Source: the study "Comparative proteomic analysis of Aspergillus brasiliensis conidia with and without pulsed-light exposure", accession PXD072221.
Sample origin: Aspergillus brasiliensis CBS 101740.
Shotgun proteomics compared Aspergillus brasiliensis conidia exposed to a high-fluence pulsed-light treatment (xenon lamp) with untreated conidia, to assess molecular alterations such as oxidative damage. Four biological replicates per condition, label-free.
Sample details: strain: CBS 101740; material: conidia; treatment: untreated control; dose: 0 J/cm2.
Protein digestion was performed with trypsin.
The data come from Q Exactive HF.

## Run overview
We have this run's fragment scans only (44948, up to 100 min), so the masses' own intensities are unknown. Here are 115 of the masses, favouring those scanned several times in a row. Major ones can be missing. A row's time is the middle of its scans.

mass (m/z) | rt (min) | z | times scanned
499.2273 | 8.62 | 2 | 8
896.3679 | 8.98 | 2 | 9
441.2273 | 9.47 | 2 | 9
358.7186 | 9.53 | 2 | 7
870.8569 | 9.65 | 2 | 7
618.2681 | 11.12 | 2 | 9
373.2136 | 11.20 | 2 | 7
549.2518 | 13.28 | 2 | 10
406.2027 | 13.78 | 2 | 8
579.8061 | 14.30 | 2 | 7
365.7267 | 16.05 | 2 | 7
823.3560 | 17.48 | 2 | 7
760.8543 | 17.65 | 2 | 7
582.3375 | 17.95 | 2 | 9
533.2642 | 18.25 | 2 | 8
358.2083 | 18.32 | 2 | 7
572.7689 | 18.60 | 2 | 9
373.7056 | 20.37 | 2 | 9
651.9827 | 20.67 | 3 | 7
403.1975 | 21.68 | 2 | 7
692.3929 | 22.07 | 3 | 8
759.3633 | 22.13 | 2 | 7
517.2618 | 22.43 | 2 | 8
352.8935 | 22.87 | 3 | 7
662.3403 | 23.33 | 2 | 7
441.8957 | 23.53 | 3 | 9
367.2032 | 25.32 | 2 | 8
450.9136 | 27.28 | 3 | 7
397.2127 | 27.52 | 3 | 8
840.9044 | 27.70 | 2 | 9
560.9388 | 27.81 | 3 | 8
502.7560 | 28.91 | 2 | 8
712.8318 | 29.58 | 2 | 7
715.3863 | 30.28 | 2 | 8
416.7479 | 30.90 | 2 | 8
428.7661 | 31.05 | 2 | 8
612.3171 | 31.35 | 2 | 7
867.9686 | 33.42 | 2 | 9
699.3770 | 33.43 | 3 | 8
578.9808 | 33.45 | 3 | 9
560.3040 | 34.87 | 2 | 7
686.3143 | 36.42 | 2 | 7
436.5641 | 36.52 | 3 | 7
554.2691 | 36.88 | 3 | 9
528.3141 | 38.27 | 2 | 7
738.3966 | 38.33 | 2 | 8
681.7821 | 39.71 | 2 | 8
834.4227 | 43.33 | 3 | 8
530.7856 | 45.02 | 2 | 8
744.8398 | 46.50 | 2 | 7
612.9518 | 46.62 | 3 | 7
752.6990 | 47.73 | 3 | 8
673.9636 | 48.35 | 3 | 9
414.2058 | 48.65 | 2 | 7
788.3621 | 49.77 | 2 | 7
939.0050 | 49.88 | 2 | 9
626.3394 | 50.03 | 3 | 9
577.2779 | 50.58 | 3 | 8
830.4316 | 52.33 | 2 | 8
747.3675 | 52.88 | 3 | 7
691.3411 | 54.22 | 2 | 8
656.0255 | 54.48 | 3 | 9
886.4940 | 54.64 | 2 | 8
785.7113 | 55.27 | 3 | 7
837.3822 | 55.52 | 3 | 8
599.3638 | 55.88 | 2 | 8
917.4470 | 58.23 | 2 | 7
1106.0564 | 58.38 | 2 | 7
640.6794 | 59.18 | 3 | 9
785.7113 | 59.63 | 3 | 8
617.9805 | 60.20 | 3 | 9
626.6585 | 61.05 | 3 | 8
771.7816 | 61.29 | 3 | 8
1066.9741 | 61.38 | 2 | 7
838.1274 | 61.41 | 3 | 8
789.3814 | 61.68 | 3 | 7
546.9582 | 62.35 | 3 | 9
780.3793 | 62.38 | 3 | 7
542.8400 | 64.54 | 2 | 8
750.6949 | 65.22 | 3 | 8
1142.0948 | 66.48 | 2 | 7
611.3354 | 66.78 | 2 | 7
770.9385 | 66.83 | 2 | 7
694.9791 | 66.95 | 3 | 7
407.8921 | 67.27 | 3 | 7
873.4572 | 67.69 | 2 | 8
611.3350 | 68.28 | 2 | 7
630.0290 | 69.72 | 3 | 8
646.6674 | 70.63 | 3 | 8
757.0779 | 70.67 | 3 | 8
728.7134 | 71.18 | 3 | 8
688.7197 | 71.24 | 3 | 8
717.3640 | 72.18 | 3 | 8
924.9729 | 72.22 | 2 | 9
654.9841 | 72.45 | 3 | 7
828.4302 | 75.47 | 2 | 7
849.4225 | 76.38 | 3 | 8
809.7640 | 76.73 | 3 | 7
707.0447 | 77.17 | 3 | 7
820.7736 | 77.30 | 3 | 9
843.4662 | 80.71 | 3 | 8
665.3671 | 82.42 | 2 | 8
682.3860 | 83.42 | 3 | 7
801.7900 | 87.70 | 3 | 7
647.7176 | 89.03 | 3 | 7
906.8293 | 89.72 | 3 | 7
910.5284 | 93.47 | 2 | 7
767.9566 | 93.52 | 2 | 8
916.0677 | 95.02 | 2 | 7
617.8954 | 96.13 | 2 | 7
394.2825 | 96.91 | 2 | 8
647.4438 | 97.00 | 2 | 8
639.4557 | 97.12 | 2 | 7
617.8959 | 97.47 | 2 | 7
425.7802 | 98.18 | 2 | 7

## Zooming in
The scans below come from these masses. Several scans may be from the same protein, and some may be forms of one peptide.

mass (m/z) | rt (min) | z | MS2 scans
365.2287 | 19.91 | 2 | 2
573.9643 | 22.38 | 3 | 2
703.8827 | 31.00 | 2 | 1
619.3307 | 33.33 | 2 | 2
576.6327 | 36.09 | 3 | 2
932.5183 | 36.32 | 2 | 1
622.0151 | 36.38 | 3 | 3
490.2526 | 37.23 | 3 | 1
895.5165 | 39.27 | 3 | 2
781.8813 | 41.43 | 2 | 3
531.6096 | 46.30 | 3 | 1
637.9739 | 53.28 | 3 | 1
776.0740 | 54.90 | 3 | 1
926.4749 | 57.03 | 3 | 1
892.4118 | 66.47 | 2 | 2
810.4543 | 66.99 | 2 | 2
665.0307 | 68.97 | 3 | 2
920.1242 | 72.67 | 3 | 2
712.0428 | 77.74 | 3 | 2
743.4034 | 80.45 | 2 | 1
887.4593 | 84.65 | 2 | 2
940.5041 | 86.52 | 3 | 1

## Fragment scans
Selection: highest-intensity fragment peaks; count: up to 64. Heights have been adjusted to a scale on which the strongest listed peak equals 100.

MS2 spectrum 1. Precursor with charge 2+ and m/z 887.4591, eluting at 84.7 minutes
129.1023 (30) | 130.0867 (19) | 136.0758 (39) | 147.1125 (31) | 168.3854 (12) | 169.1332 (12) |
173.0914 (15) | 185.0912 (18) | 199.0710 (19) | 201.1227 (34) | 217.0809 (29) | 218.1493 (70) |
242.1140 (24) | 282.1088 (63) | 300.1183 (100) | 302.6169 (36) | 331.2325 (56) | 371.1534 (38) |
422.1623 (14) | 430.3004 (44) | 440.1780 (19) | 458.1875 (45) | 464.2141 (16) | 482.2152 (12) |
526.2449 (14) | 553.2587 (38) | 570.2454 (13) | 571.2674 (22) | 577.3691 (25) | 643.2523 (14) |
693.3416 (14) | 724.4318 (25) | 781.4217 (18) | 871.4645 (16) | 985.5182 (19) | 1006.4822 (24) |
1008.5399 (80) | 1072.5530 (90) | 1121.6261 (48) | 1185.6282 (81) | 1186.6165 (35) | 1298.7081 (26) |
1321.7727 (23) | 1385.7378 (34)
Candidate: unknown

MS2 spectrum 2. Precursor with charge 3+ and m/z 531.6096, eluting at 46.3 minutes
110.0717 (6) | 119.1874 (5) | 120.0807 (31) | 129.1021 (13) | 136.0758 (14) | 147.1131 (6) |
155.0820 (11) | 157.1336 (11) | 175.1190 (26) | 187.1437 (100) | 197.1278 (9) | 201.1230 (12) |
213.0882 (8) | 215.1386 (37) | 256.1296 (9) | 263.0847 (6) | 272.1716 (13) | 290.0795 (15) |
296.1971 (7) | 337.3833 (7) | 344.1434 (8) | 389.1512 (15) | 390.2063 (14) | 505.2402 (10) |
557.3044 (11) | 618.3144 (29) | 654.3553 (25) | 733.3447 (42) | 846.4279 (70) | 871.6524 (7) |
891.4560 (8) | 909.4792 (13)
Candidate: C(cam)EVPVVPGTPGPVER
Probability correct: 90%
Not ruled out: none
What each peak is:
110.0717 (6) <n/a> | 119.1874 (5) <n/a> | 120.0807 (31) <n/a> | 129.1021 (13) <n/a> | 136.0758 (14) <n/a> | 147.1131 (6) <n/a> |
155.0820 (11) <n/a> | 157.1336 (11) <n/a> | 175.1190 (26) <y1> | 187.1437 (100) <n/a> | 197.1278 (9) <n/a> | 201.1230 (12) <n/a> |
213.0882 (8) <n/a> | 215.1386 (37) <n/a> | 256.1296 (9) <n/a> | 263.0847 (6) <n/a> | 272.1716 (13) <n/a> | 290.0795 (15) <b2> |
296.1971 (7) <n/a> | 337.3833 (7) <n/a> | 344.1434 (8) <n/a> | 389.1512 (15) <b3> | 390.2063 (14) <n/a> | 505.2402 (10) <n/a> |
557.3044 (11) <y5> | 618.3144 (29) <n/a> | 654.3553 (25) <y6> | 733.3447 (42) <n/a> | 846.4279 (70) <n/a> | 871.6524 (7) <n/a> |
891.4560 (8) <n/a> | 909.4792 (13) <y9>

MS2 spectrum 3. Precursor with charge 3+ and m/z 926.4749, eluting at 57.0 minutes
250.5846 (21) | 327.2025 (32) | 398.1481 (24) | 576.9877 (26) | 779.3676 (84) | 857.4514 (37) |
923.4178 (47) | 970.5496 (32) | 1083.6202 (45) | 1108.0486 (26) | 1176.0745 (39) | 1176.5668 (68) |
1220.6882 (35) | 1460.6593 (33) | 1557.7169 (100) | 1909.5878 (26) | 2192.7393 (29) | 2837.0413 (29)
Candidate: IALEHGVHLIHPGYGFLSENAEFAR
Probability correct: 90%
Not ruled out: none
What each peak is:
250.5846 (21) <n/a> | 327.2025 (32) <n/a> | 398.1481 (24) <n/a> | 576.9877 (26) <n/a> | 779.3676 (84) <y14++> | 857.4514 (37) <b8> |
923.4178 (47) <y8> | 970.5496 (32) <b9> | 1083.6202 (45) <b10> | 1108.0486 (26) <n/a> | 1176.0745 (39) <y21++> | 1176.5668 (68) <y21++ M+1> |
1220.6882 (35) <b11> | 1460.6593 (33) <y13> | 1557.7169 (100) <y14> | 1909.5878 (26) <n/a> | 2192.7393 (29) <n/a> | 2837.0413 (29) <n/a>

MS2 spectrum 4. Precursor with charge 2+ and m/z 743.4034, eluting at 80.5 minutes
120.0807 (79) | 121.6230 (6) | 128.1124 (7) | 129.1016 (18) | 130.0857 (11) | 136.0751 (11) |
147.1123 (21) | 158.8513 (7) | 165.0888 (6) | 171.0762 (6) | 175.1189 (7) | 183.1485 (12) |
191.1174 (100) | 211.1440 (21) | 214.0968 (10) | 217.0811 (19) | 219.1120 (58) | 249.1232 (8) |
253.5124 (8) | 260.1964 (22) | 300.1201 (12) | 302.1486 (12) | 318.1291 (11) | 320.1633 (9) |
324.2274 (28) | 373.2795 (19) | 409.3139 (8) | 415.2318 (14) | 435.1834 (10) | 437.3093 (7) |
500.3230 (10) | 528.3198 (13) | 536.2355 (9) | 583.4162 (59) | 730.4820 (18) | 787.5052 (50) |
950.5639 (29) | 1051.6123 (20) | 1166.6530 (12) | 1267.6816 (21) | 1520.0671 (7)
Candidate: AFTDTYGFPIIIK
Probability correct: 99%
Not ruled out: none
What each peak is:
120.0807 (79) <imm F> | 121.6230 (6) <n/a> | 128.1124 (7) <n/a> | 129.1016 (18) <y1-H2O> | 130.0857 (11) <y1-NH3> | 136.0751 (11) <imm Y> |
147.1123 (21) <y1> | 158.8513 (7) <n/a> | 165.0888 (6) <n/a> | 171.0762 (6) <n/a> | 175.1189 (7) <n/a> | 183.1485 (12) <int PI-CO> |
191.1174 (100) <a2> | 211.1440 (21) <int PI> | 214.0968 (10) <n/a> | 217.0811 (19) <int TD> | 219.1120 (58) <b2> | 249.1232 (8) <int FT> |
253.5124 (8) <n/a> | 260.1964 (22) <y2> | 300.1201 (12) <int TDT-H2O> | 302.1486 (12) <b3-H2O> | 318.1291 (11) <int TDT> | 320.1633 (9) <b3> |
324.2274 (28) <int PII> | 373.2795 (19) <y3> | 409.3139 (8) <n/a> | 415.2318 (14) <int GFPI> | 435.1834 (10) <b4> | 437.3093 (7) <int PIII> |
500.3230 (10) <n/a> | 528.3198 (13) <n/a> | 536.2355 (9) <b5> | 583.4162 (59) <y5> | 730.4820 (18) <y6> | 787.5052 (50) <y7> |
950.5639 (29) <y8> | 1051.6123 (20) <y9> | 1166.6530 (12) <y10> | 1267.6816 (21) <y11> | 1520.0671 (7) <n/a>

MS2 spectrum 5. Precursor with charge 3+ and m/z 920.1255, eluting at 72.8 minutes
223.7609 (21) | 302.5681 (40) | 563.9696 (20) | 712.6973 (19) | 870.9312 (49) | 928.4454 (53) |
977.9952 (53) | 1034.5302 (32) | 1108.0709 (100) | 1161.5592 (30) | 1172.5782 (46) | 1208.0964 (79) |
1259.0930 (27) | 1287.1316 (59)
Candidate: NAGTAEFLVDQQNRYYFIEINPR
Probability correct: 90%
Not ruled out: none
What each peak is:
223.7609 (21) <n/a> | 302.5681 (40) <n/a> | 563.9696 (20) <n/a> | 712.6973 (19) <n/a> | 870.9312 (49) <y13++> | 928.4454 (53) <y14++> |
977.9952 (53) <y15++> | 1034.5302 (32) <y16++> | 1108.0709 (100) <y17++> | 1161.5592 (30) <n/a> | 1172.5782 (46) <y18++> | 1208.0964 (79) <y19++> |
1259.0930 (27) <n/a> | 1287.1316 (59) <y21++>

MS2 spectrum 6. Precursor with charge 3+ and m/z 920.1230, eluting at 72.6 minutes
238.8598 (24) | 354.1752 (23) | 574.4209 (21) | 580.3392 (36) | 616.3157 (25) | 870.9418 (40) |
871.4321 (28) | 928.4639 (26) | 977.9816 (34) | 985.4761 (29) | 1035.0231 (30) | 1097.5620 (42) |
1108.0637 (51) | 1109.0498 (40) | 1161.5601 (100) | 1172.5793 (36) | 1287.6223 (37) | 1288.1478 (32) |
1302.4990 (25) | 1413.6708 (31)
Same precursor as scan 5 and at about the same time. Shared peaks include scan 5's y13++, y14++, y15++, y17++ and y18++.
Candidate: NAGTAEFLVDQQNRYYFIEINPR
Probability correct: 60%
Not ruled out: none
What each peak is:
238.8598 (24) <n/a> | 354.1752 (23) <n/a> | 574.4209 (21) <n/a> | 580.3392 (36) <n/a> | 616.3157 (25) <n/a> | 870.9418 (40) <y13++> |
871.4321 (28) <n/a> | 928.4639 (26) <y14++> | 977.9816 (34) <y15++> | 985.4761 (29) <n/a> | 1035.0231 (30) <n/a> | 1097.5620 (42) <n/a> |
1108.0637 (51) <y17++> | 1109.0498 (40) <n/a> | 1161.5601 (100) <n/a> | 1172.5793 (36) <y18++> | 1287.6223 (37) <n/a> | 1288.1478 (32) <n/a> |
1302.4990 (25) <n/a> | 1413.6708 (31) <n/a>

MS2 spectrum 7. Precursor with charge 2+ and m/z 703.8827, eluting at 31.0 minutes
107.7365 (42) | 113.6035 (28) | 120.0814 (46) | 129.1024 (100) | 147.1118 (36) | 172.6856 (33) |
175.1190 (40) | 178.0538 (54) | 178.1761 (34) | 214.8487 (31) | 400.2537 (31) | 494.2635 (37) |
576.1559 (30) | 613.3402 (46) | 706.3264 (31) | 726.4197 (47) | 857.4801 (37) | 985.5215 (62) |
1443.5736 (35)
Candidate: LRANSAIMQFQK
Probability correct: 90%
Not ruled out: none
What each peak is:
107.7365 (42) <n/a> | 113.6035 (28) <n/a> | 120.0814 (46) <imm F> | 129.1024 (100) <y1-H2O> | 147.1118 (36) <y1> | 172.6856 (33) <n/a> |
175.1190 (40) <n/a> | 178.0538 (54) <n/a> | 178.1761 (34) <n/a> | 214.8487 (31) <n/a> | 400.2537 (31) <n/a> | 494.2635 (37) <n/a> |
576.1559 (30) <n/a> | 613.3402 (46) <b6> | 706.3264 (31) <n/a> | 726.4197 (47) <b7> | 857.4801 (37) <b8> | 985.5215 (62) <b9> |
1443.5736 (35) <n/a>

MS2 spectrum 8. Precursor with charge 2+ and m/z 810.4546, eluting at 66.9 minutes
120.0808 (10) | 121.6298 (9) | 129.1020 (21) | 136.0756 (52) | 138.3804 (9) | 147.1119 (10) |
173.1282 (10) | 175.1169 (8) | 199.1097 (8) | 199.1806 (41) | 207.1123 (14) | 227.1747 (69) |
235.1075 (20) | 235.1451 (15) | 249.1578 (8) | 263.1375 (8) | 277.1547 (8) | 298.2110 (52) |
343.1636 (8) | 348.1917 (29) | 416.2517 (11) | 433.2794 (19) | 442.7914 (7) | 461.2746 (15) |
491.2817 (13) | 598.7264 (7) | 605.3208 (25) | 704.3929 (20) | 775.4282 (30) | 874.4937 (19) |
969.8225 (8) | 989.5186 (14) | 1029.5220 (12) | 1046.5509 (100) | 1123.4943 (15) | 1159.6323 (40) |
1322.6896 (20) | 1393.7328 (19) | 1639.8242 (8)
Candidate: LLAYLGDVAVNGSSIK
Probability correct: 99%
Not ruled out: none
What each peak is:
120.0808 (10) <n/a> | 121.6298 (9) <n/a> | 129.1020 (21) <y1-H2O> | 136.0756 (52) <imm Y> | 138.3804 (9) <n/a> | 147.1119 (10) <y1> |
173.1282 (10) <n/a> | 175.1169 (8) <n/a> | 199.1097 (8) <n/a> | 199.1806 (41) <a2> | 207.1123 (14) <int AY-CO> | 227.1747 (69) <b2> |
235.1075 (20) <int AY> | 235.1451 (15) <n/a> | 249.1578 (8) <int YL-CO> | 263.1375 (8) <n/a> | 277.1547 (8) <int YL> | 298.2110 (52) <b3> |
343.1636 (8) <n/a> | 348.1917 (29) <int LAY> | 416.2517 (11) <y4-H2O> | 433.2794 (19) <a4> | 442.7914 (7) <n/a> | 461.2746 (15) <b4> |
491.2817 (13) <y5> | 598.7264 (7) <n/a> | 605.3208 (25) <y6> | 704.3929 (20) <y7> | 775.4282 (30) <y8> | 874.4937 (19) <y9> |
969.8225 (8) <n/a> | 989.5186 (14) <y10> | 1029.5220 (12) <y11-NH3> | 1046.5509 (100) <y11> | 1123.4943 (15) <n/a> | 1159.6323 (40) <y12> |
1322.6896 (20) <y13> | 1393.7328 (19) <y14> | 1639.8242 (8) <n/a>

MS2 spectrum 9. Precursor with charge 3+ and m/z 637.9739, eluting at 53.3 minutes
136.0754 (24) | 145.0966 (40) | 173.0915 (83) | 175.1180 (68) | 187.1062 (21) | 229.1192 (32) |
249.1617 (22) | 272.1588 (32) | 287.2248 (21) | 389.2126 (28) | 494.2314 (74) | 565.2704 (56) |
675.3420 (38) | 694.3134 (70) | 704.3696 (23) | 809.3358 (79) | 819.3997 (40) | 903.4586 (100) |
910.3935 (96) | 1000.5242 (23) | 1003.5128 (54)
Candidate: KAEFAQLDVTDEAGFDR
Probability correct: 99%
Not ruled out: none
What each peak is:
136.0754 (24) <n/a> | 145.0966 (40) <n/a> | 173.0915 (83) <n/a> | 175.1180 (68) <y1> | 187.1062 (21) <n/a> | 229.1192 (32) <int LD> |
249.1617 (22) <n/a> | 272.1588 (32) <n/a> | 287.2248 (21) <n/a> | 389.2126 (28) <n/a> | 494.2314 (74) <y4> | 565.2704 (56) <y5> |
675.3420 (38) <b6> | 694.3134 (70) <y6> | 704.3696 (23) <n/a> | 809.3358 (79) <y7> | 819.3997 (40) <n/a> | 903.4586 (100) <b8> |
910.3935 (96) <y8> | 1000.5242 (23) <n/a> | 1003.5128 (54) <n/a>

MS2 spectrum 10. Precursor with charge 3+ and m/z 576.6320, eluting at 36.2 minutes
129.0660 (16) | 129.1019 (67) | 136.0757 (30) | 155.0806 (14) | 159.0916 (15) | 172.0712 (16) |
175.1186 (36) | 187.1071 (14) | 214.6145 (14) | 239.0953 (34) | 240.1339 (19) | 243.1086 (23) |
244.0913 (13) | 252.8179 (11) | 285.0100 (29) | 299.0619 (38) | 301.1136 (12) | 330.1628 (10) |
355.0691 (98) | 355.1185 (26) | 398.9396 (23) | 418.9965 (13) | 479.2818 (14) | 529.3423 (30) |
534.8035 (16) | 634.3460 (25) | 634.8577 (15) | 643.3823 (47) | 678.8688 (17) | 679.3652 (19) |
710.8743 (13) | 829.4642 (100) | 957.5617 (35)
Candidate: AGNEAEAQKWNGALLR
Probability correct: 99%
Not ruled out: none
What each peak is:
129.0660 (16) <b2> | 129.1019 (67) <n/a> | 136.0757 (30) <n/a> | 155.0806 (14) <n/a> | 159.0916 (15) <imm W> | 172.0712 (16) <int GN> |
175.1186 (36) <y1> | 187.1071 (14) <n/a> | 214.6145 (14) <n/a> | 239.0953 (34) <n/a> | 240.1339 (19) <n/a> | 243.1086 (23) <b3> |
244.0913 (13) <int NE> | 252.8179 (11) <n/a> | 285.0100 (29) <n/a> | 299.0619 (38) <n/a> | 301.1136 (12) <int GNE> | 330.1628 (10) <n/a> |
355.0691 (98) <n/a> | 355.1185 (26) <b4-NH3> | 398.9396 (23) <n/a> | 418.9965 (13) <n/a> | 479.2818 (14) <y8++> | 529.3423 (30) <y5> |
534.8035 (16) <y9-NH3++> | 634.3460 (25) <y11-H2O++> | 634.8577 (15) <n/a> | 643.3823 (47) <y6> | 678.8688 (17) <y12++> | 679.3652 (19) <y12++ M+1> |
710.8743 (13) <n/a> | 829.4642 (100) <y7> | 957.5617 (35) <y8>

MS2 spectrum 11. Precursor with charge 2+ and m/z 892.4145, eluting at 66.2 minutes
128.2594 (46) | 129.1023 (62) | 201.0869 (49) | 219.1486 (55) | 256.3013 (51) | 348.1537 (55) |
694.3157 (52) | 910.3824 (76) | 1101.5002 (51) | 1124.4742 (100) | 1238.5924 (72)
Candidate: AEFAQLDVTDEAGFDR
Probability correct: 90%
Not ruled out: none
What each peak is:
128.2594 (46) <n/a> | 129.1023 (62) <n/a> | 201.0869 (49) <b2> | 219.1486 (55) <n/a> | 256.3013 (51) <n/a> | 348.1537 (55) <b3> |
694.3157 (52) <y6> | 910.3824 (76) <y8> | 1101.5002 (51) <n/a> | 1124.4742 (100) <y10> | 1238.5924 (72) <n/a>

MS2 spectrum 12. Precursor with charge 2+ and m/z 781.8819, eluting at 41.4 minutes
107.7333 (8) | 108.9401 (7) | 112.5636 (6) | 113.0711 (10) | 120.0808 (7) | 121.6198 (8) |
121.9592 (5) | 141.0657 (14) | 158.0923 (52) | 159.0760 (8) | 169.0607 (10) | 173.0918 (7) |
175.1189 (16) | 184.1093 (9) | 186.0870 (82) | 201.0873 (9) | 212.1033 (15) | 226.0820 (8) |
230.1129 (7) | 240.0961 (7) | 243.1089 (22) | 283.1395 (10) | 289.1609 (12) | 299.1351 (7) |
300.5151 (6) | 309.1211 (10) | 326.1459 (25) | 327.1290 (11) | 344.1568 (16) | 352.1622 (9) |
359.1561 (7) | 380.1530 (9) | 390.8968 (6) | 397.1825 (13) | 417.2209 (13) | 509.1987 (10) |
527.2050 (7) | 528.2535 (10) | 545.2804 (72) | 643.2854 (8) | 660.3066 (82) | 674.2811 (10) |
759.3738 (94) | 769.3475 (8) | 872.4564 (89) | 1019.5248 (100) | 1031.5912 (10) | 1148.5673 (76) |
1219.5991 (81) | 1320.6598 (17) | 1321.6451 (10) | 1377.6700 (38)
Candidate: NAGTAEFLVDQQNR
Probability correct: 99%
Not ruled out: none
What each peak is:
107.7333 (8) <n/a> | 108.9401 (7) <n/a> | 112.5636 (6) <n/a> | 113.0711 (10) <n/a> | 120.0808 (7) <imm F> | 121.6198 (8) <n/a> |
121.9592 (5) <n/a> | 141.0657 (14) <int GT-H2O> | 158.0923 (52) <a2> | 159.0760 (8) <int GT> | 169.0607 (10) <b2-NH3> | 173.0918 (7) <int TA> |
175.1189 (16) <y1> | 184.1093 (9) <n/a> | 186.0870 (82) <b2> | 201.0873 (9) <int AE> | 212.1033 (15) <int AGT-H2O> | 226.0820 (8) <b3-NH3> |
230.1129 (7) <int AGT> | 240.0961 (7) <n/a> | 243.1089 (22) <b3> | 283.1395 (10) <n/a> | 289.1609 (12) <y2> | 299.1351 (7) <n/a> |
300.5151 (6) <n/a> | 309.1211 (10) <n/a> | 326.1459 (25) <b4-H2O> | 327.1290 (11) <b4-NH3> | 344.1568 (16) <b4> | 352.1622 (9) <n/a> |
359.1561 (7) <int GTAE> | 380.1530 (9) <n/a> | 390.8968 (6) <n/a> | 397.1825 (13) <b5-H2O> | 417.2209 (13) <y3> | 509.1987 (10) <n/a> |
527.2050 (7) <b6-NH3> | 528.2535 (10) <y4-NH3> | 545.2804 (72) <y4> | 643.2854 (8) <y5-NH3> | 660.3066 (82) <y5> | 674.2811 (10) <b7-NH3> |
759.3738 (94) <y6> | 769.3475 (8) <n/a> | 872.4564 (89) <y7> | 1019.5248 (100) <y8> | 1031.5912 (10) <n/a> | 1148.5673 (76) <y9> |
1219.5991 (81) <y10> | 1320.6598 (17) <y11> | 1321.6451 (10) <n/a> | 1377.6700 (38) <y12>

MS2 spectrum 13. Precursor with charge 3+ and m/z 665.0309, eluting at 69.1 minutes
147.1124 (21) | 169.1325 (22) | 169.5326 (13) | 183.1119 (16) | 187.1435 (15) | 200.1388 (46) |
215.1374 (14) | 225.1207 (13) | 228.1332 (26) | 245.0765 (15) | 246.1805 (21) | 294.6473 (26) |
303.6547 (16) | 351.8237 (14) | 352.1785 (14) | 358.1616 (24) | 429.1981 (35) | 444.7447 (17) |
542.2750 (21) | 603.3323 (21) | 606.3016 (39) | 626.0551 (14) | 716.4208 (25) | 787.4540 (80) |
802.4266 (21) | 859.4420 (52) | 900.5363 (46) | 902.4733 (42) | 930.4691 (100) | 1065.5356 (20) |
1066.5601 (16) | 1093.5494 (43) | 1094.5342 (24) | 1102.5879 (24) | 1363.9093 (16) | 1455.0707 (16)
Candidate: RGQYTPVGAYLAIDEIVK
Probability correct: 99%
Not ruled out: none
What each peak is:
147.1124 (21) <y1> | 169.1325 (22) <n/a> | 169.5326 (13) <n/a> | 183.1119 (16) <n/a> | 187.1435 (15) <n/a> | 200.1388 (46) <n/a> |
215.1374 (14) <n/a> | 225.1207 (13) <n/a> | 228.1332 (26) <int VGA> | 245.0765 (15) <int DE> | 246.1805 (21) <y2> | 294.6473 (26) <b5-H2O++> |
303.6547 (16) <b5++> | 351.8237 (14) <n/a> | 352.1785 (14) <b6++> | 358.1616 (24) <int IDE> | 429.1981 (35) <int AIDE> | 444.7447 (17) <n/a> |
542.2750 (21) <n/a> | 603.3323 (21) <y5> | 606.3016 (39) <b5> | 626.0551 (14) <n/a> | 716.4208 (25) <y6> | 787.4540 (80) <y7> |
802.4266 (21) <b7> | 859.4420 (52) <b8> | 900.5363 (46) <y8> | 902.4733 (42) <n/a> | 930.4691 (100) <b9> | 1065.5356 (20) <n/a> |
1066.5601 (16) <n/a> | 1093.5494 (43) <b10> | 1094.5342 (24) <n/a> | 1102.5879 (24) <n/a> | 1363.9093 (16) <n/a> | 1455.0707 (16) <n/a>

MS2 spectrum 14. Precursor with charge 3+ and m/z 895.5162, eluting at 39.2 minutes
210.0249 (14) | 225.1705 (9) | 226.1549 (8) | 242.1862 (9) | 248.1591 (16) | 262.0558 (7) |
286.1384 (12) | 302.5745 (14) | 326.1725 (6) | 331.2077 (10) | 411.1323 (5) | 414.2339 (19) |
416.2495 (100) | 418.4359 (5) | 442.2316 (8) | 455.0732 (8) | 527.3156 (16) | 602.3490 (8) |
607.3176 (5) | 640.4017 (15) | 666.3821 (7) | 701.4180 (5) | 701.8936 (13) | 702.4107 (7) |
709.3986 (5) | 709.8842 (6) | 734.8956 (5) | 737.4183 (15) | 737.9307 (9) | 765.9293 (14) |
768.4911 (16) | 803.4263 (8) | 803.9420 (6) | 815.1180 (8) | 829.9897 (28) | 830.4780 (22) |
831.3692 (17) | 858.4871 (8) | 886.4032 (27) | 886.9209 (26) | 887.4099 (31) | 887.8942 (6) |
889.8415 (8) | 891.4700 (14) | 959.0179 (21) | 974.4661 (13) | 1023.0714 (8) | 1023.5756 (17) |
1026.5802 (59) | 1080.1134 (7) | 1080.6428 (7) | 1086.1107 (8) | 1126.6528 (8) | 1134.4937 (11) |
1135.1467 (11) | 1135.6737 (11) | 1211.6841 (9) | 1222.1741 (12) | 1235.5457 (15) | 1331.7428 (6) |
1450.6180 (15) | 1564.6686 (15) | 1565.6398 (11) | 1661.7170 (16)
Candidate: LKGDIIKPTLHDAAGKPLDVSVPATK
Probability correct: 99%
Not ruled out: none
What each peak is:
210.0249 (14) <n/a> | 225.1705 (9) <n/a> | 226.1549 (8) <int KP> | 242.1862 (9) <b2> | 248.1591 (16) <y2> | 262.0558 (7) <n/a> |
286.1384 (12) <int GDI> | 302.5745 (14) <n/a> | 326.1725 (6) <n/a> | 331.2077 (10) <n/a> | 411.1323 (5) <n/a> | 414.2339 (19) <b4> |
416.2495 (100) <y4> | 418.4359 (5) <n/a> | 442.2316 (8) <n/a> | 455.0732 (8) <n/a> | 527.3156 (16) <b5> | 602.3490 (8) <y6> |
607.3176 (5) <n/a> | 640.4017 (15) <b6> | 666.3821 (7) <b12++> | 701.4180 (5) <y7> | 701.8936 (13) <b13++> | 702.4107 (7) <n/a> |
709.3986 (5) <n/a> | 709.8842 (6) <n/a> | 734.8956 (5) <y15++> | 737.4183 (15) <b14++> | 737.9307 (9) <n/a> | 765.9293 (14) <b15++> |
768.4911 (16) <b7> | 803.4263 (8) <y16++> | 803.9420 (6) <n/a> | 815.1180 (8) <y24+++> | 829.9897 (28) <b16++> | 830.4780 (22) <n/a> |
831.3692 (17) <n/a> | 858.4871 (8) <n/a> | 886.4032 (27) <n/a> | 886.9209 (26) <n/a> | 887.4099 (31) <n/a> | 887.8942 (6) <n/a> |
889.8415 (8) <precursor-NH3+++> | 891.4700 (14) <n/a> | 959.0179 (21) <y19++> | 974.4661 (13) <n/a> | 1023.0714 (8) <y20++> | 1023.5756 (17) <y20++ M+1> |
1026.5802 (59) <y10> | 1080.1134 (7) <n/a> | 1080.6428 (7) <n/a> | 1086.1107 (8) <n/a> | 1126.6528 (8) <b22-NH3++> | 1134.4937 (11) <n/a> |
1135.1467 (11) <b22++> | 1135.6737 (11) <n/a> | 1211.6841 (9) <y12> | 1222.1741 (12) <y24++> | 1235.5457 (15) <n/a> | 1331.7428 (6) <b12> |
1450.6180 (15) <n/a> | 1564.6686 (15) <n/a> | 1565.6398 (11) <n/a> | 1661.7170 (16) <n/a>

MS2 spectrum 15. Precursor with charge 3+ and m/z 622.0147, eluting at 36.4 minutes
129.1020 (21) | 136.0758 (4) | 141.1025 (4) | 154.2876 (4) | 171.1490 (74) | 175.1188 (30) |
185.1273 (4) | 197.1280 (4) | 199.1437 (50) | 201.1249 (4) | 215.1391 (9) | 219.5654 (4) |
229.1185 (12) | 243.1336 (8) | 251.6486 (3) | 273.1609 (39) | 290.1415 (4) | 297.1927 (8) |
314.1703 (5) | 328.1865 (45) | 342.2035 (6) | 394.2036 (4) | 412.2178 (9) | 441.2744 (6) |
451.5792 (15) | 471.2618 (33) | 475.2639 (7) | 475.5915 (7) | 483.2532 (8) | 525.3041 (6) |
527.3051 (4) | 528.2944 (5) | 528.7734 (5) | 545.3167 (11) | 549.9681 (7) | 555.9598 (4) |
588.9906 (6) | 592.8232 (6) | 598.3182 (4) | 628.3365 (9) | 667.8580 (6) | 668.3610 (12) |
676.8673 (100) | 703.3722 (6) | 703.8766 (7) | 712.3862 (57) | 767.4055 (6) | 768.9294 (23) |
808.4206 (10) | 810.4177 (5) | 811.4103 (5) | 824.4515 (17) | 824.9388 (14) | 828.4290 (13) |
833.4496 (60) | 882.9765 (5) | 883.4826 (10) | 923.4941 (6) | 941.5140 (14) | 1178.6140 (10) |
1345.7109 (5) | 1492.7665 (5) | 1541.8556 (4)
Candidate: VVEIAPAKDLPADVRDR
Probability correct: 99%
Not ruled out: none
What each peak is:
129.1020 (21) <n/a> | 136.0758 (4) <n/a> | 141.1025 (4) <n/a> | 154.2876 (4) <n/a> | 171.1490 (74) <a2> | 175.1188 (30) <y1> |
185.1273 (4) <int IA> | 197.1280 (4) <n/a> | 199.1437 (50) <b2> | 201.1249 (4) <int VE-CO> | 215.1391 (9) <int EI-CO> | 219.5654 (4) <n/a> |
229.1185 (12) <int VE> | 243.1336 (8) <int EI> | 251.6486 (3) <n/a> | 273.1609 (39) <y4++> | 290.1415 (4) <y2> | 297.1927 (8) <int PAK> |
314.1703 (5) <int EIA> | 328.1865 (45) <b3> | 342.2035 (6) <int VEI> | 394.2036 (4) <n/a> | 412.2178 (9) <int PAKD> | 441.2744 (6) <b4> |
451.5792 (15) <n/a> | 471.2618 (33) <y8++> | 475.2639 (7) <n/a> | 475.5915 (7) <n/a> | 483.2532 (8) <n/a> | 525.3041 (6) <int PAKDL> |
527.3051 (4) <y4-H2O> | 528.2944 (5) <y4-NH3> | 528.7734 (5) <y9++> | 545.3167 (11) <y4> | 549.9681 (7) <n/a> | 555.9598 (4) <n/a> |
588.9906 (6) <y16+++> | 592.8232 (6) <y10++> | 598.3182 (4) <n/a> | 628.3365 (9) <y11++> | 667.8580 (6) <y12-H2O++> | 668.3610 (12) <y12-NH3++> |
676.8673 (100) <y12++> | 703.3722 (6) <y13-H2O++> | 703.8766 (7) <y13-NH3++> | 712.3862 (57) <y13++> | 767.4055 (6) <n/a> | 768.9294 (23) <y14++> |
808.4206 (10) <n/a> | 810.4177 (5) <y7-H2O> | 811.4103 (5) <y7-NH3> | 824.4515 (17) <y15-H2O++> | 824.9388 (14) <y15-NH3++> | 828.4290 (13) <y7> |
833.4496 (60) <y15++> | 882.9765 (5) <y16++> | 883.4826 (10) <y16++ M+1> | 923.4941 (6) <n/a> | 941.5140 (14) <y8> | 1178.6140 (10) <n/a> |
1345.7109 (5) <n/a> | 1492.7665 (5) <n/a> | 1541.8556 (4) <n/a>

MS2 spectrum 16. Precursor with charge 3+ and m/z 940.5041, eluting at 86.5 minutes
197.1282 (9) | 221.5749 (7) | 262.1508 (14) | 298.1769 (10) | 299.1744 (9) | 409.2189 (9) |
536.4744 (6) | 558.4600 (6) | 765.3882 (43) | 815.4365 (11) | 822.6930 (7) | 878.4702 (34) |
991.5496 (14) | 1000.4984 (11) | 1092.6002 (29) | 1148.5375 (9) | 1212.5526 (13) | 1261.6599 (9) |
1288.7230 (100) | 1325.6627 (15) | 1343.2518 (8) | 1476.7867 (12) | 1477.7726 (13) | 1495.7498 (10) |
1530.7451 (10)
Candidate: no reliable match

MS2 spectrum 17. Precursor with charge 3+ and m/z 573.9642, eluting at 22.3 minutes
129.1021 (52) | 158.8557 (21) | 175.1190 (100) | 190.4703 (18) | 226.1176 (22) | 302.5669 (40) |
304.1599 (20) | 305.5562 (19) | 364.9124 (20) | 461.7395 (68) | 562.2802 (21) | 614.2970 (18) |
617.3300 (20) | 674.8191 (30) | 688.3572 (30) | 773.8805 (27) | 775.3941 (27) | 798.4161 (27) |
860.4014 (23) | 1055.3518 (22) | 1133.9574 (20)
Candidate: VVRDQAELRDSFER
Probability correct: 80%
Not ruled out: none
What each peak is:
129.1021 (52) <n/a> | 158.8557 (21) <n/a> | 175.1190 (100) <y1> | 190.4703 (18) <n/a> | 226.1176 (22) <y3++> | 302.5669 (40) <n/a> |
304.1599 (20) <y2> | 305.5562 (19) <n/a> | 364.9124 (20) <n/a> | 461.7395 (68) <y7++> | 562.2802 (21) <n/a> | 614.2970 (18) <n/a> |
617.3300 (20) <n/a> | 674.8191 (30) <y11-NH3++> | 688.3572 (30) <n/a> | 773.8805 (27) <n/a> | 775.3941 (27) <n/a> | 798.4161 (27) <b7> |
860.4014 (23) <n/a> | 1055.3518 (22) <n/a> | 1133.9574 (20) <n/a>

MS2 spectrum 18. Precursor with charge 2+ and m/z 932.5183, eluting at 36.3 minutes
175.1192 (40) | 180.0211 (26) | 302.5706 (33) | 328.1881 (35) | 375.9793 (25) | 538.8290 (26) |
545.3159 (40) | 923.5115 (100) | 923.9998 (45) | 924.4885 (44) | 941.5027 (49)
Same neutral mass as scan 15, at another charge and at about the same time. Recurring here: scan 15's b3, y1, y4 and y8.
Candidate: VVEIAPAKDLPADVRDR
Probability correct: 90%
Not ruled out: none
What each peak is:
175.1192 (40) <y1> | 180.0211 (26) <n/a> | 302.5706 (33) <n/a> | 328.1881 (35) <b3> | 375.9793 (25) <n/a> | 538.8290 (26) <n/a> |
545.3159 (40) <y4> | 923.5115 (100) <b9> | 923.9998 (45) <precursor-NH3++> | 924.4885 (44) <y8-NH3> | 941.5027 (49) <y8>

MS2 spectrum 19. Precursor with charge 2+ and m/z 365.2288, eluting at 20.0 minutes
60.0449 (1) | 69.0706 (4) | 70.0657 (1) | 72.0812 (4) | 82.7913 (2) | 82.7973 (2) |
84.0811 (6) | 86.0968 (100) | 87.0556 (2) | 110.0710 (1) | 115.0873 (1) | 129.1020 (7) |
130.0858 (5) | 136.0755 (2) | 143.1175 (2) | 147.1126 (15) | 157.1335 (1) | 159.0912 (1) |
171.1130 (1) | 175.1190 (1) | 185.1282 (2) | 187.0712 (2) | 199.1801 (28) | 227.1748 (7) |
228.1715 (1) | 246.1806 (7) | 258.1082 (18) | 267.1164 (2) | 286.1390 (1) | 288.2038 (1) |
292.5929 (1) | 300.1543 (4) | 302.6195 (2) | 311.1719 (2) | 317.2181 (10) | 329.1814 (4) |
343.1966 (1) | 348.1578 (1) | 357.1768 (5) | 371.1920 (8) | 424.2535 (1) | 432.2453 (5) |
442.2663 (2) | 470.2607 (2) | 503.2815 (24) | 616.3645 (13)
Candidate: ILADAVK
Probability correct: 99%
Not ruled out: none
What each peak is:
60.0449 (1) <n/a> | 69.0706 (4) <n/a> | 70.0657 (1) <n/a> | 72.0812 (4) <imm V> | 82.7913 (2) <n/a> | 82.7973 (2) <n/a> |
84.0811 (6) <imm K-NH3> | 86.0968 (100) <imm L/I> | 87.0556 (2) <n/a> | 110.0710 (1) <n/a> | 115.0873 (1) <n/a> | 129.1020 (7) <y1-H2O> |
130.0858 (5) <y1-NH3> | 136.0755 (2) <n/a> | 143.1175 (2) <int AV-CO> | 147.1126 (15) <y1> | 157.1335 (1) <int LA-CO> | 159.0912 (1) <n/a> |
171.1130 (1) <int AV> | 175.1190 (1) <n/a> | 185.1282 (2) <int LA> | 187.0712 (2) <int AD> | 199.1801 (28) <a2> | 227.1748 (7) <b2> |
228.1715 (1) <y2-H2O> | 246.1806 (7) <y2> | 258.1082 (18) <int ADA> | 267.1164 (2) <n/a> | 286.1390 (1) <int DAV> | 288.2038 (1) <n/a> |
292.5929 (1) <n/a> | 300.1543 (4) <int LAD> | 302.6195 (2) <n/a> | 311.1719 (2) <n/a> | 317.2181 (10) <y3> | 329.1814 (4) <n/a> |
343.1966 (1) <n/a> | 348.1578 (1) <n/a> | 357.1768 (5) <int ADAV> | 371.1920 (8) <int LADA> | 424.2535 (1) <n/a> | 432.2453 (5) <y4> |
442.2663 (2) <n/a> | 470.2607 (2) <n/a> | 503.2815 (24) <y5> | 616.3645 (13) <y6>

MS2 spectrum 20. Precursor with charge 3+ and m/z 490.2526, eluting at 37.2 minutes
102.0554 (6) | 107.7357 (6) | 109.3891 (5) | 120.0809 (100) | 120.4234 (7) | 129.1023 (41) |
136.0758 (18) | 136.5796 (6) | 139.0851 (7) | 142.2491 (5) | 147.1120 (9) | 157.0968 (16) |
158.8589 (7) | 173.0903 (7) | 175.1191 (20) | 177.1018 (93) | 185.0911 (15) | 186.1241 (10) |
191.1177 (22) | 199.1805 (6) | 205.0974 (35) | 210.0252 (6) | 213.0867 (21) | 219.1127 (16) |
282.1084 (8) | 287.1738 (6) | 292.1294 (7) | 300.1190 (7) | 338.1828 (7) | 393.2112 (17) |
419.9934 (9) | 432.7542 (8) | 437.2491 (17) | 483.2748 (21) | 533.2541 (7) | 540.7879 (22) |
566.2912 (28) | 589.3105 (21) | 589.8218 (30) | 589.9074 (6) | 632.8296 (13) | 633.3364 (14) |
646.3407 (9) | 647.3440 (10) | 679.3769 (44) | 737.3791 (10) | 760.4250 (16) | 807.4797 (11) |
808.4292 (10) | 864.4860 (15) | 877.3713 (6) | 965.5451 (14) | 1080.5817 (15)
Candidate: GFSPDTGKIEVYR
Probability correct: 99%
Not ruled out: none
What each peak is:
102.0554 (6) <imm E> | 107.7357 (6) <n/a> | 109.3891 (5) <n/a> | 120.0809 (100) <imm F> | 120.4234 (7) <n/a> | 129.1023 (41) <n/a> |
136.0758 (18) <imm Y> | 136.5796 (6) <n/a> | 139.0851 (7) <n/a> | 142.2491 (5) <n/a> | 147.1120 (9) <n/a> | 157.0968 (16) <int SP-CO> |
158.8589 (7) <n/a> | 173.0903 (7) <n/a> | 175.1191 (20) <y1> | 177.1018 (93) <a2> | 185.0911 (15) <int SP> | 186.1241 (10) <int GK> |
191.1177 (22) <n/a> | 199.1805 (6) <n/a> | 205.0974 (35) <b2> | 210.0252 (6) <n/a> | 213.0867 (21) <int PD> | 219.1127 (16) <n/a> |
282.1084 (8) <int SPD-H2O> | 287.1738 (6) <int TGK> | 292.1294 (7) <b3> | 300.1190 (7) <int SPD> | 338.1828 (7) <y2> | 393.2112 (17) <y10+++> |
419.9934 (9) <n/a> | 432.7542 (8) <y7++> | 437.2491 (17) <y3> | 483.2748 (21) <y8++> | 533.2541 (7) <n/a> | 540.7879 (22) <y9++> |
566.2912 (28) <y4> | 589.3105 (21) <y10++> | 589.8218 (30) <n/a> | 589.9074 (6) <n/a> | 632.8296 (13) <y11++> | 633.3364 (14) <y11++ M+1> |
646.3407 (9) <n/a> | 647.3440 (10) <n/a> | 679.3769 (44) <y5> | 737.3791 (10) <n/a> | 760.4250 (16) <n/a> | 807.4797 (11) <y6> |
808.4292 (10) <n/a> | 864.4860 (15) <y7> | 877.3713 (6) <n/a> | 965.5451 (14) <y8> | 1080.5817 (15) <y9>

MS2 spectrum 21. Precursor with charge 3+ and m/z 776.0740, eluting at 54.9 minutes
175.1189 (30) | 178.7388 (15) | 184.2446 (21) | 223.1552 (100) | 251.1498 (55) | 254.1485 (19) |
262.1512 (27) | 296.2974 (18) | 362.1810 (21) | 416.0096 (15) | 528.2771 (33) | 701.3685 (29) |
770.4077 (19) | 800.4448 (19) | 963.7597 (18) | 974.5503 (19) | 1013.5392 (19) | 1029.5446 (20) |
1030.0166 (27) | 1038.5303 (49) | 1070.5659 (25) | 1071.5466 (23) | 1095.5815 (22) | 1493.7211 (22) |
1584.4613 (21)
Candidate: HIEVQLLGDNHGNVVHLFER
Probability correct: 90%
Not ruled out: none
What each peak is:
175.1189 (30) <y1> | 178.7388 (15) <n/a> | 184.2446 (21) <n/a> | 223.1552 (100) <a2> | 251.1498 (55) <b2> | 254.1485 (19) <n/a> |
262.1512 (27) <n/a> | 296.2974 (18) <n/a> | 362.1810 (21) <b3-H2O> | 416.0096 (15) <n/a> | 528.2771 (33) <n/a> | 701.3685 (29) <y5> |
770.4077 (19) <precursor-NH3+++> | 800.4448 (19) <y6> | 963.7597 (18) <n/a> | 974.5503 (19) <n/a> | 1013.5392 (19) <y8> | 1029.5446 (20) <y18-H2O++> |
1030.0166 (27) <y18-NH3++> | 1038.5303 (49) <y18++> | 1070.5659 (25) <y9> | 1071.5466 (23) <n/a> | 1095.5815 (22) <n/a> | 1493.7211 (22) <y13> |
1584.4613 (21) <n/a>

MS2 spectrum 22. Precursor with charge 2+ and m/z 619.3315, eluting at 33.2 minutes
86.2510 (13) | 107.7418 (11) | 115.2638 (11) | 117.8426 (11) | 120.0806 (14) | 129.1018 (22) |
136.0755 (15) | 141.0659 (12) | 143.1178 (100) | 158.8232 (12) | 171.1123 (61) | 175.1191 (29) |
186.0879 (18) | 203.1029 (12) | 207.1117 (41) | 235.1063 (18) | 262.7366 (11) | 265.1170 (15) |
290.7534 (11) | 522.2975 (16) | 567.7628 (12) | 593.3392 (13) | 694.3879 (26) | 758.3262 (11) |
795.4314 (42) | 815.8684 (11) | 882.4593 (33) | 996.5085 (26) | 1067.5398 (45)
Candidate: AVANSTTASFIR
Probability correct: 99%
Not ruled out: none
What each peak is:
86.2510 (13) <n/a> | 107.7418 (11) <n/a> | 115.2638 (11) <n/a> | 117.8426 (11) <n/a> | 120.0806 (14) <imm F> | 129.1018 (22) <n/a> |
136.0755 (15) <n/a> | 141.0659 (12) <n/a> | 143.1178 (100) <a2> | 158.8232 (12) <n/a> | 171.1123 (61) <b2> | 175.1191 (29) <y1> |
186.0879 (18) <int AN> | 203.1029 (12) <int TT> | 207.1117 (41) <int SF-CO> | 235.1063 (18) <int SF> | 262.7366 (11) <n/a> | 265.1170 (15) <n/a> |
290.7534 (11) <n/a> | 522.2975 (16) <y4> | 567.7628 (12) <n/a> | 593.3392 (13) <y5> | 694.3879 (26) <y6> | 758.3262 (11) <n/a> |
795.4314 (42) <y7> | 815.8684 (11) <n/a> | 882.4593 (33) <y8> | 996.5085 (26) <y9> | 1067.5398 (45) <y10>

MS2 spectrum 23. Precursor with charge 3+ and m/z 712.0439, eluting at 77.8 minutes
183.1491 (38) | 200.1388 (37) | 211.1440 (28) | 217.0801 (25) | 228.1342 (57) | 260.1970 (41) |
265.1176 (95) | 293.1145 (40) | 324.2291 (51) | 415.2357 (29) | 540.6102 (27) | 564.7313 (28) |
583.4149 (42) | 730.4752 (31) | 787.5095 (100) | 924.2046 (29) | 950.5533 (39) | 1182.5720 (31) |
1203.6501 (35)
Against scan 4, the neutral mass is about 648.32 Da heavier. Shared peaks include that scan's y2, y5, y6, y7 and y8.
Candidate: YEEVKAFTDTYGFPIIIK
Probability correct: 90%
Not ruled out: none
What each peak is:
183.1491 (38) <int PI-CO> | 200.1388 (37) <int KA> | 211.1440 (28) <int PI> | 217.0801 (25) <int TD> | 228.1342 (57) <n/a> | 260.1970 (41) <y2> |
265.1176 (95) <a2> | 293.1145 (40) <b2> | 324.2291 (51) <int PII> | 415.2357 (29) <int GFPI> | 540.6102 (27) <n/a> | 564.7313 (28) <n/a> |
583.4149 (42) <y5> | 730.4752 (31) <y6> | 787.5095 (100) <y7> | 924.2046 (29) <n/a> | 950.5533 (39) <y8> | 1182.5720 (31) <n/a> |
1203.6501 (35) <n/a>

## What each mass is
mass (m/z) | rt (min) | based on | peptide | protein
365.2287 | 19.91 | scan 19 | ILADAVK | Pyruvate carboxylase (A0A1L9UI34)
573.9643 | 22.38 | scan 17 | VVRDQAELRDSFER (uncertain) | Pyruvate carboxylase (A0A1L9UI34), if the peptide is right
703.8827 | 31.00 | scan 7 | LRANSAIMQFQK | Pyruvate carboxylase (A0A1L9UI34)
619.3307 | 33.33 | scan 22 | AVANSTTASFIR | 26S proteasome regulatory subunit 6B homolog (A0A1L9UWL8)
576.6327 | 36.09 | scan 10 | AGNEAEAQKWNGALLR | UDP-glucose 4-epimerase (A0A1L9UZN8)
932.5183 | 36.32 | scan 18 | VVEIAPAKDLPADVRDR | Pyruvate carboxylase (A0A1L9UI34)
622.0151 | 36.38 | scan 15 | VVEIAPAKDLPADVRDR | Pyruvate carboxylase (A0A1L9UI34)
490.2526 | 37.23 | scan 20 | GFSPDTGKIEVYR | Pyruvate carboxylase (A0A1L9UI34)
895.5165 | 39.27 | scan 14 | LKGDIIKPTLHDAAGKPLDVSVPATK | Pyruvate carboxylase (A0A1L9UI34)
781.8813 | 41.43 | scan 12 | NAGTAEFLVDQQNR | Pyruvate carboxylase (A0A1L9UI34)
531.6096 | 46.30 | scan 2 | C(cam)EVPVVPGTPGPVER | Pyruvate carboxylase (A0A1L9UI34)
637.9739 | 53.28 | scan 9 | KAEFAQLDVTDEAGFDR | UDP-glucose 4-epimerase (A0A1L9UZN8)
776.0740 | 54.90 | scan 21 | HIEVQLLGDNHGNVVHLFER | Pyruvate carboxylase (A0A1L9UI34)
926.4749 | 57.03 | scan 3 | IALEHGVHLIHPGYGFLSENAEFAR | Pyruvate carboxylase (A0A1L9UI34)
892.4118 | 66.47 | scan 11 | AEFAQLDVTDEAGFDR | UDP-glucose 4-epimerase (A0A1L9UZN8)
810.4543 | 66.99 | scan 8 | LLAYLGDVAVNGSSIK | Pyruvate carboxylase (A0A1L9UI34)
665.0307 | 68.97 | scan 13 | RGQYTPVGAYLAIDEIVK | Pyruvate carboxylase (A0A1L9UI34)
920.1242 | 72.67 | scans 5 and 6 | NAGTAEFLVDQQNRYYFIEINPR | Pyruvate carboxylase (A0A1L9UI34)
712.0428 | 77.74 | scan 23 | YEEVKAFTDTYGFPIIIK | Pyruvate carboxylase (A0A1L9UI34)
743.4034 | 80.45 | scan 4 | AFTDTYGFPIIIK | Pyruvate carboxylase (A0A1L9UI34)
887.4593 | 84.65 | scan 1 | no label | -
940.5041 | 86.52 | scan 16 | no label | -

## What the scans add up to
- Scans 2, 3, 4, 5, 7, 8, 12, 13, 14, 15, 18, 19, 20, 21 and 23: 14 peptides of Pyruvate carboxylase (ASPBRDRAFT_127560, A0A1L9UI34). These scans cover residues 32-43, 93-135, 168-200, 250-269, 280-303, 312-334, 392-404, 506-521 and 529-554 of its 1192 residues. Scans 6 and 17 may belong here too.
- Scans 9, 10 and 11: 3 peptides of UDP-glucose 4-epimerase (ASPBRDRAFT_190464, A0A1L9UZN8). These scans cover residues 54-70 and 181-196 of its 371 residues.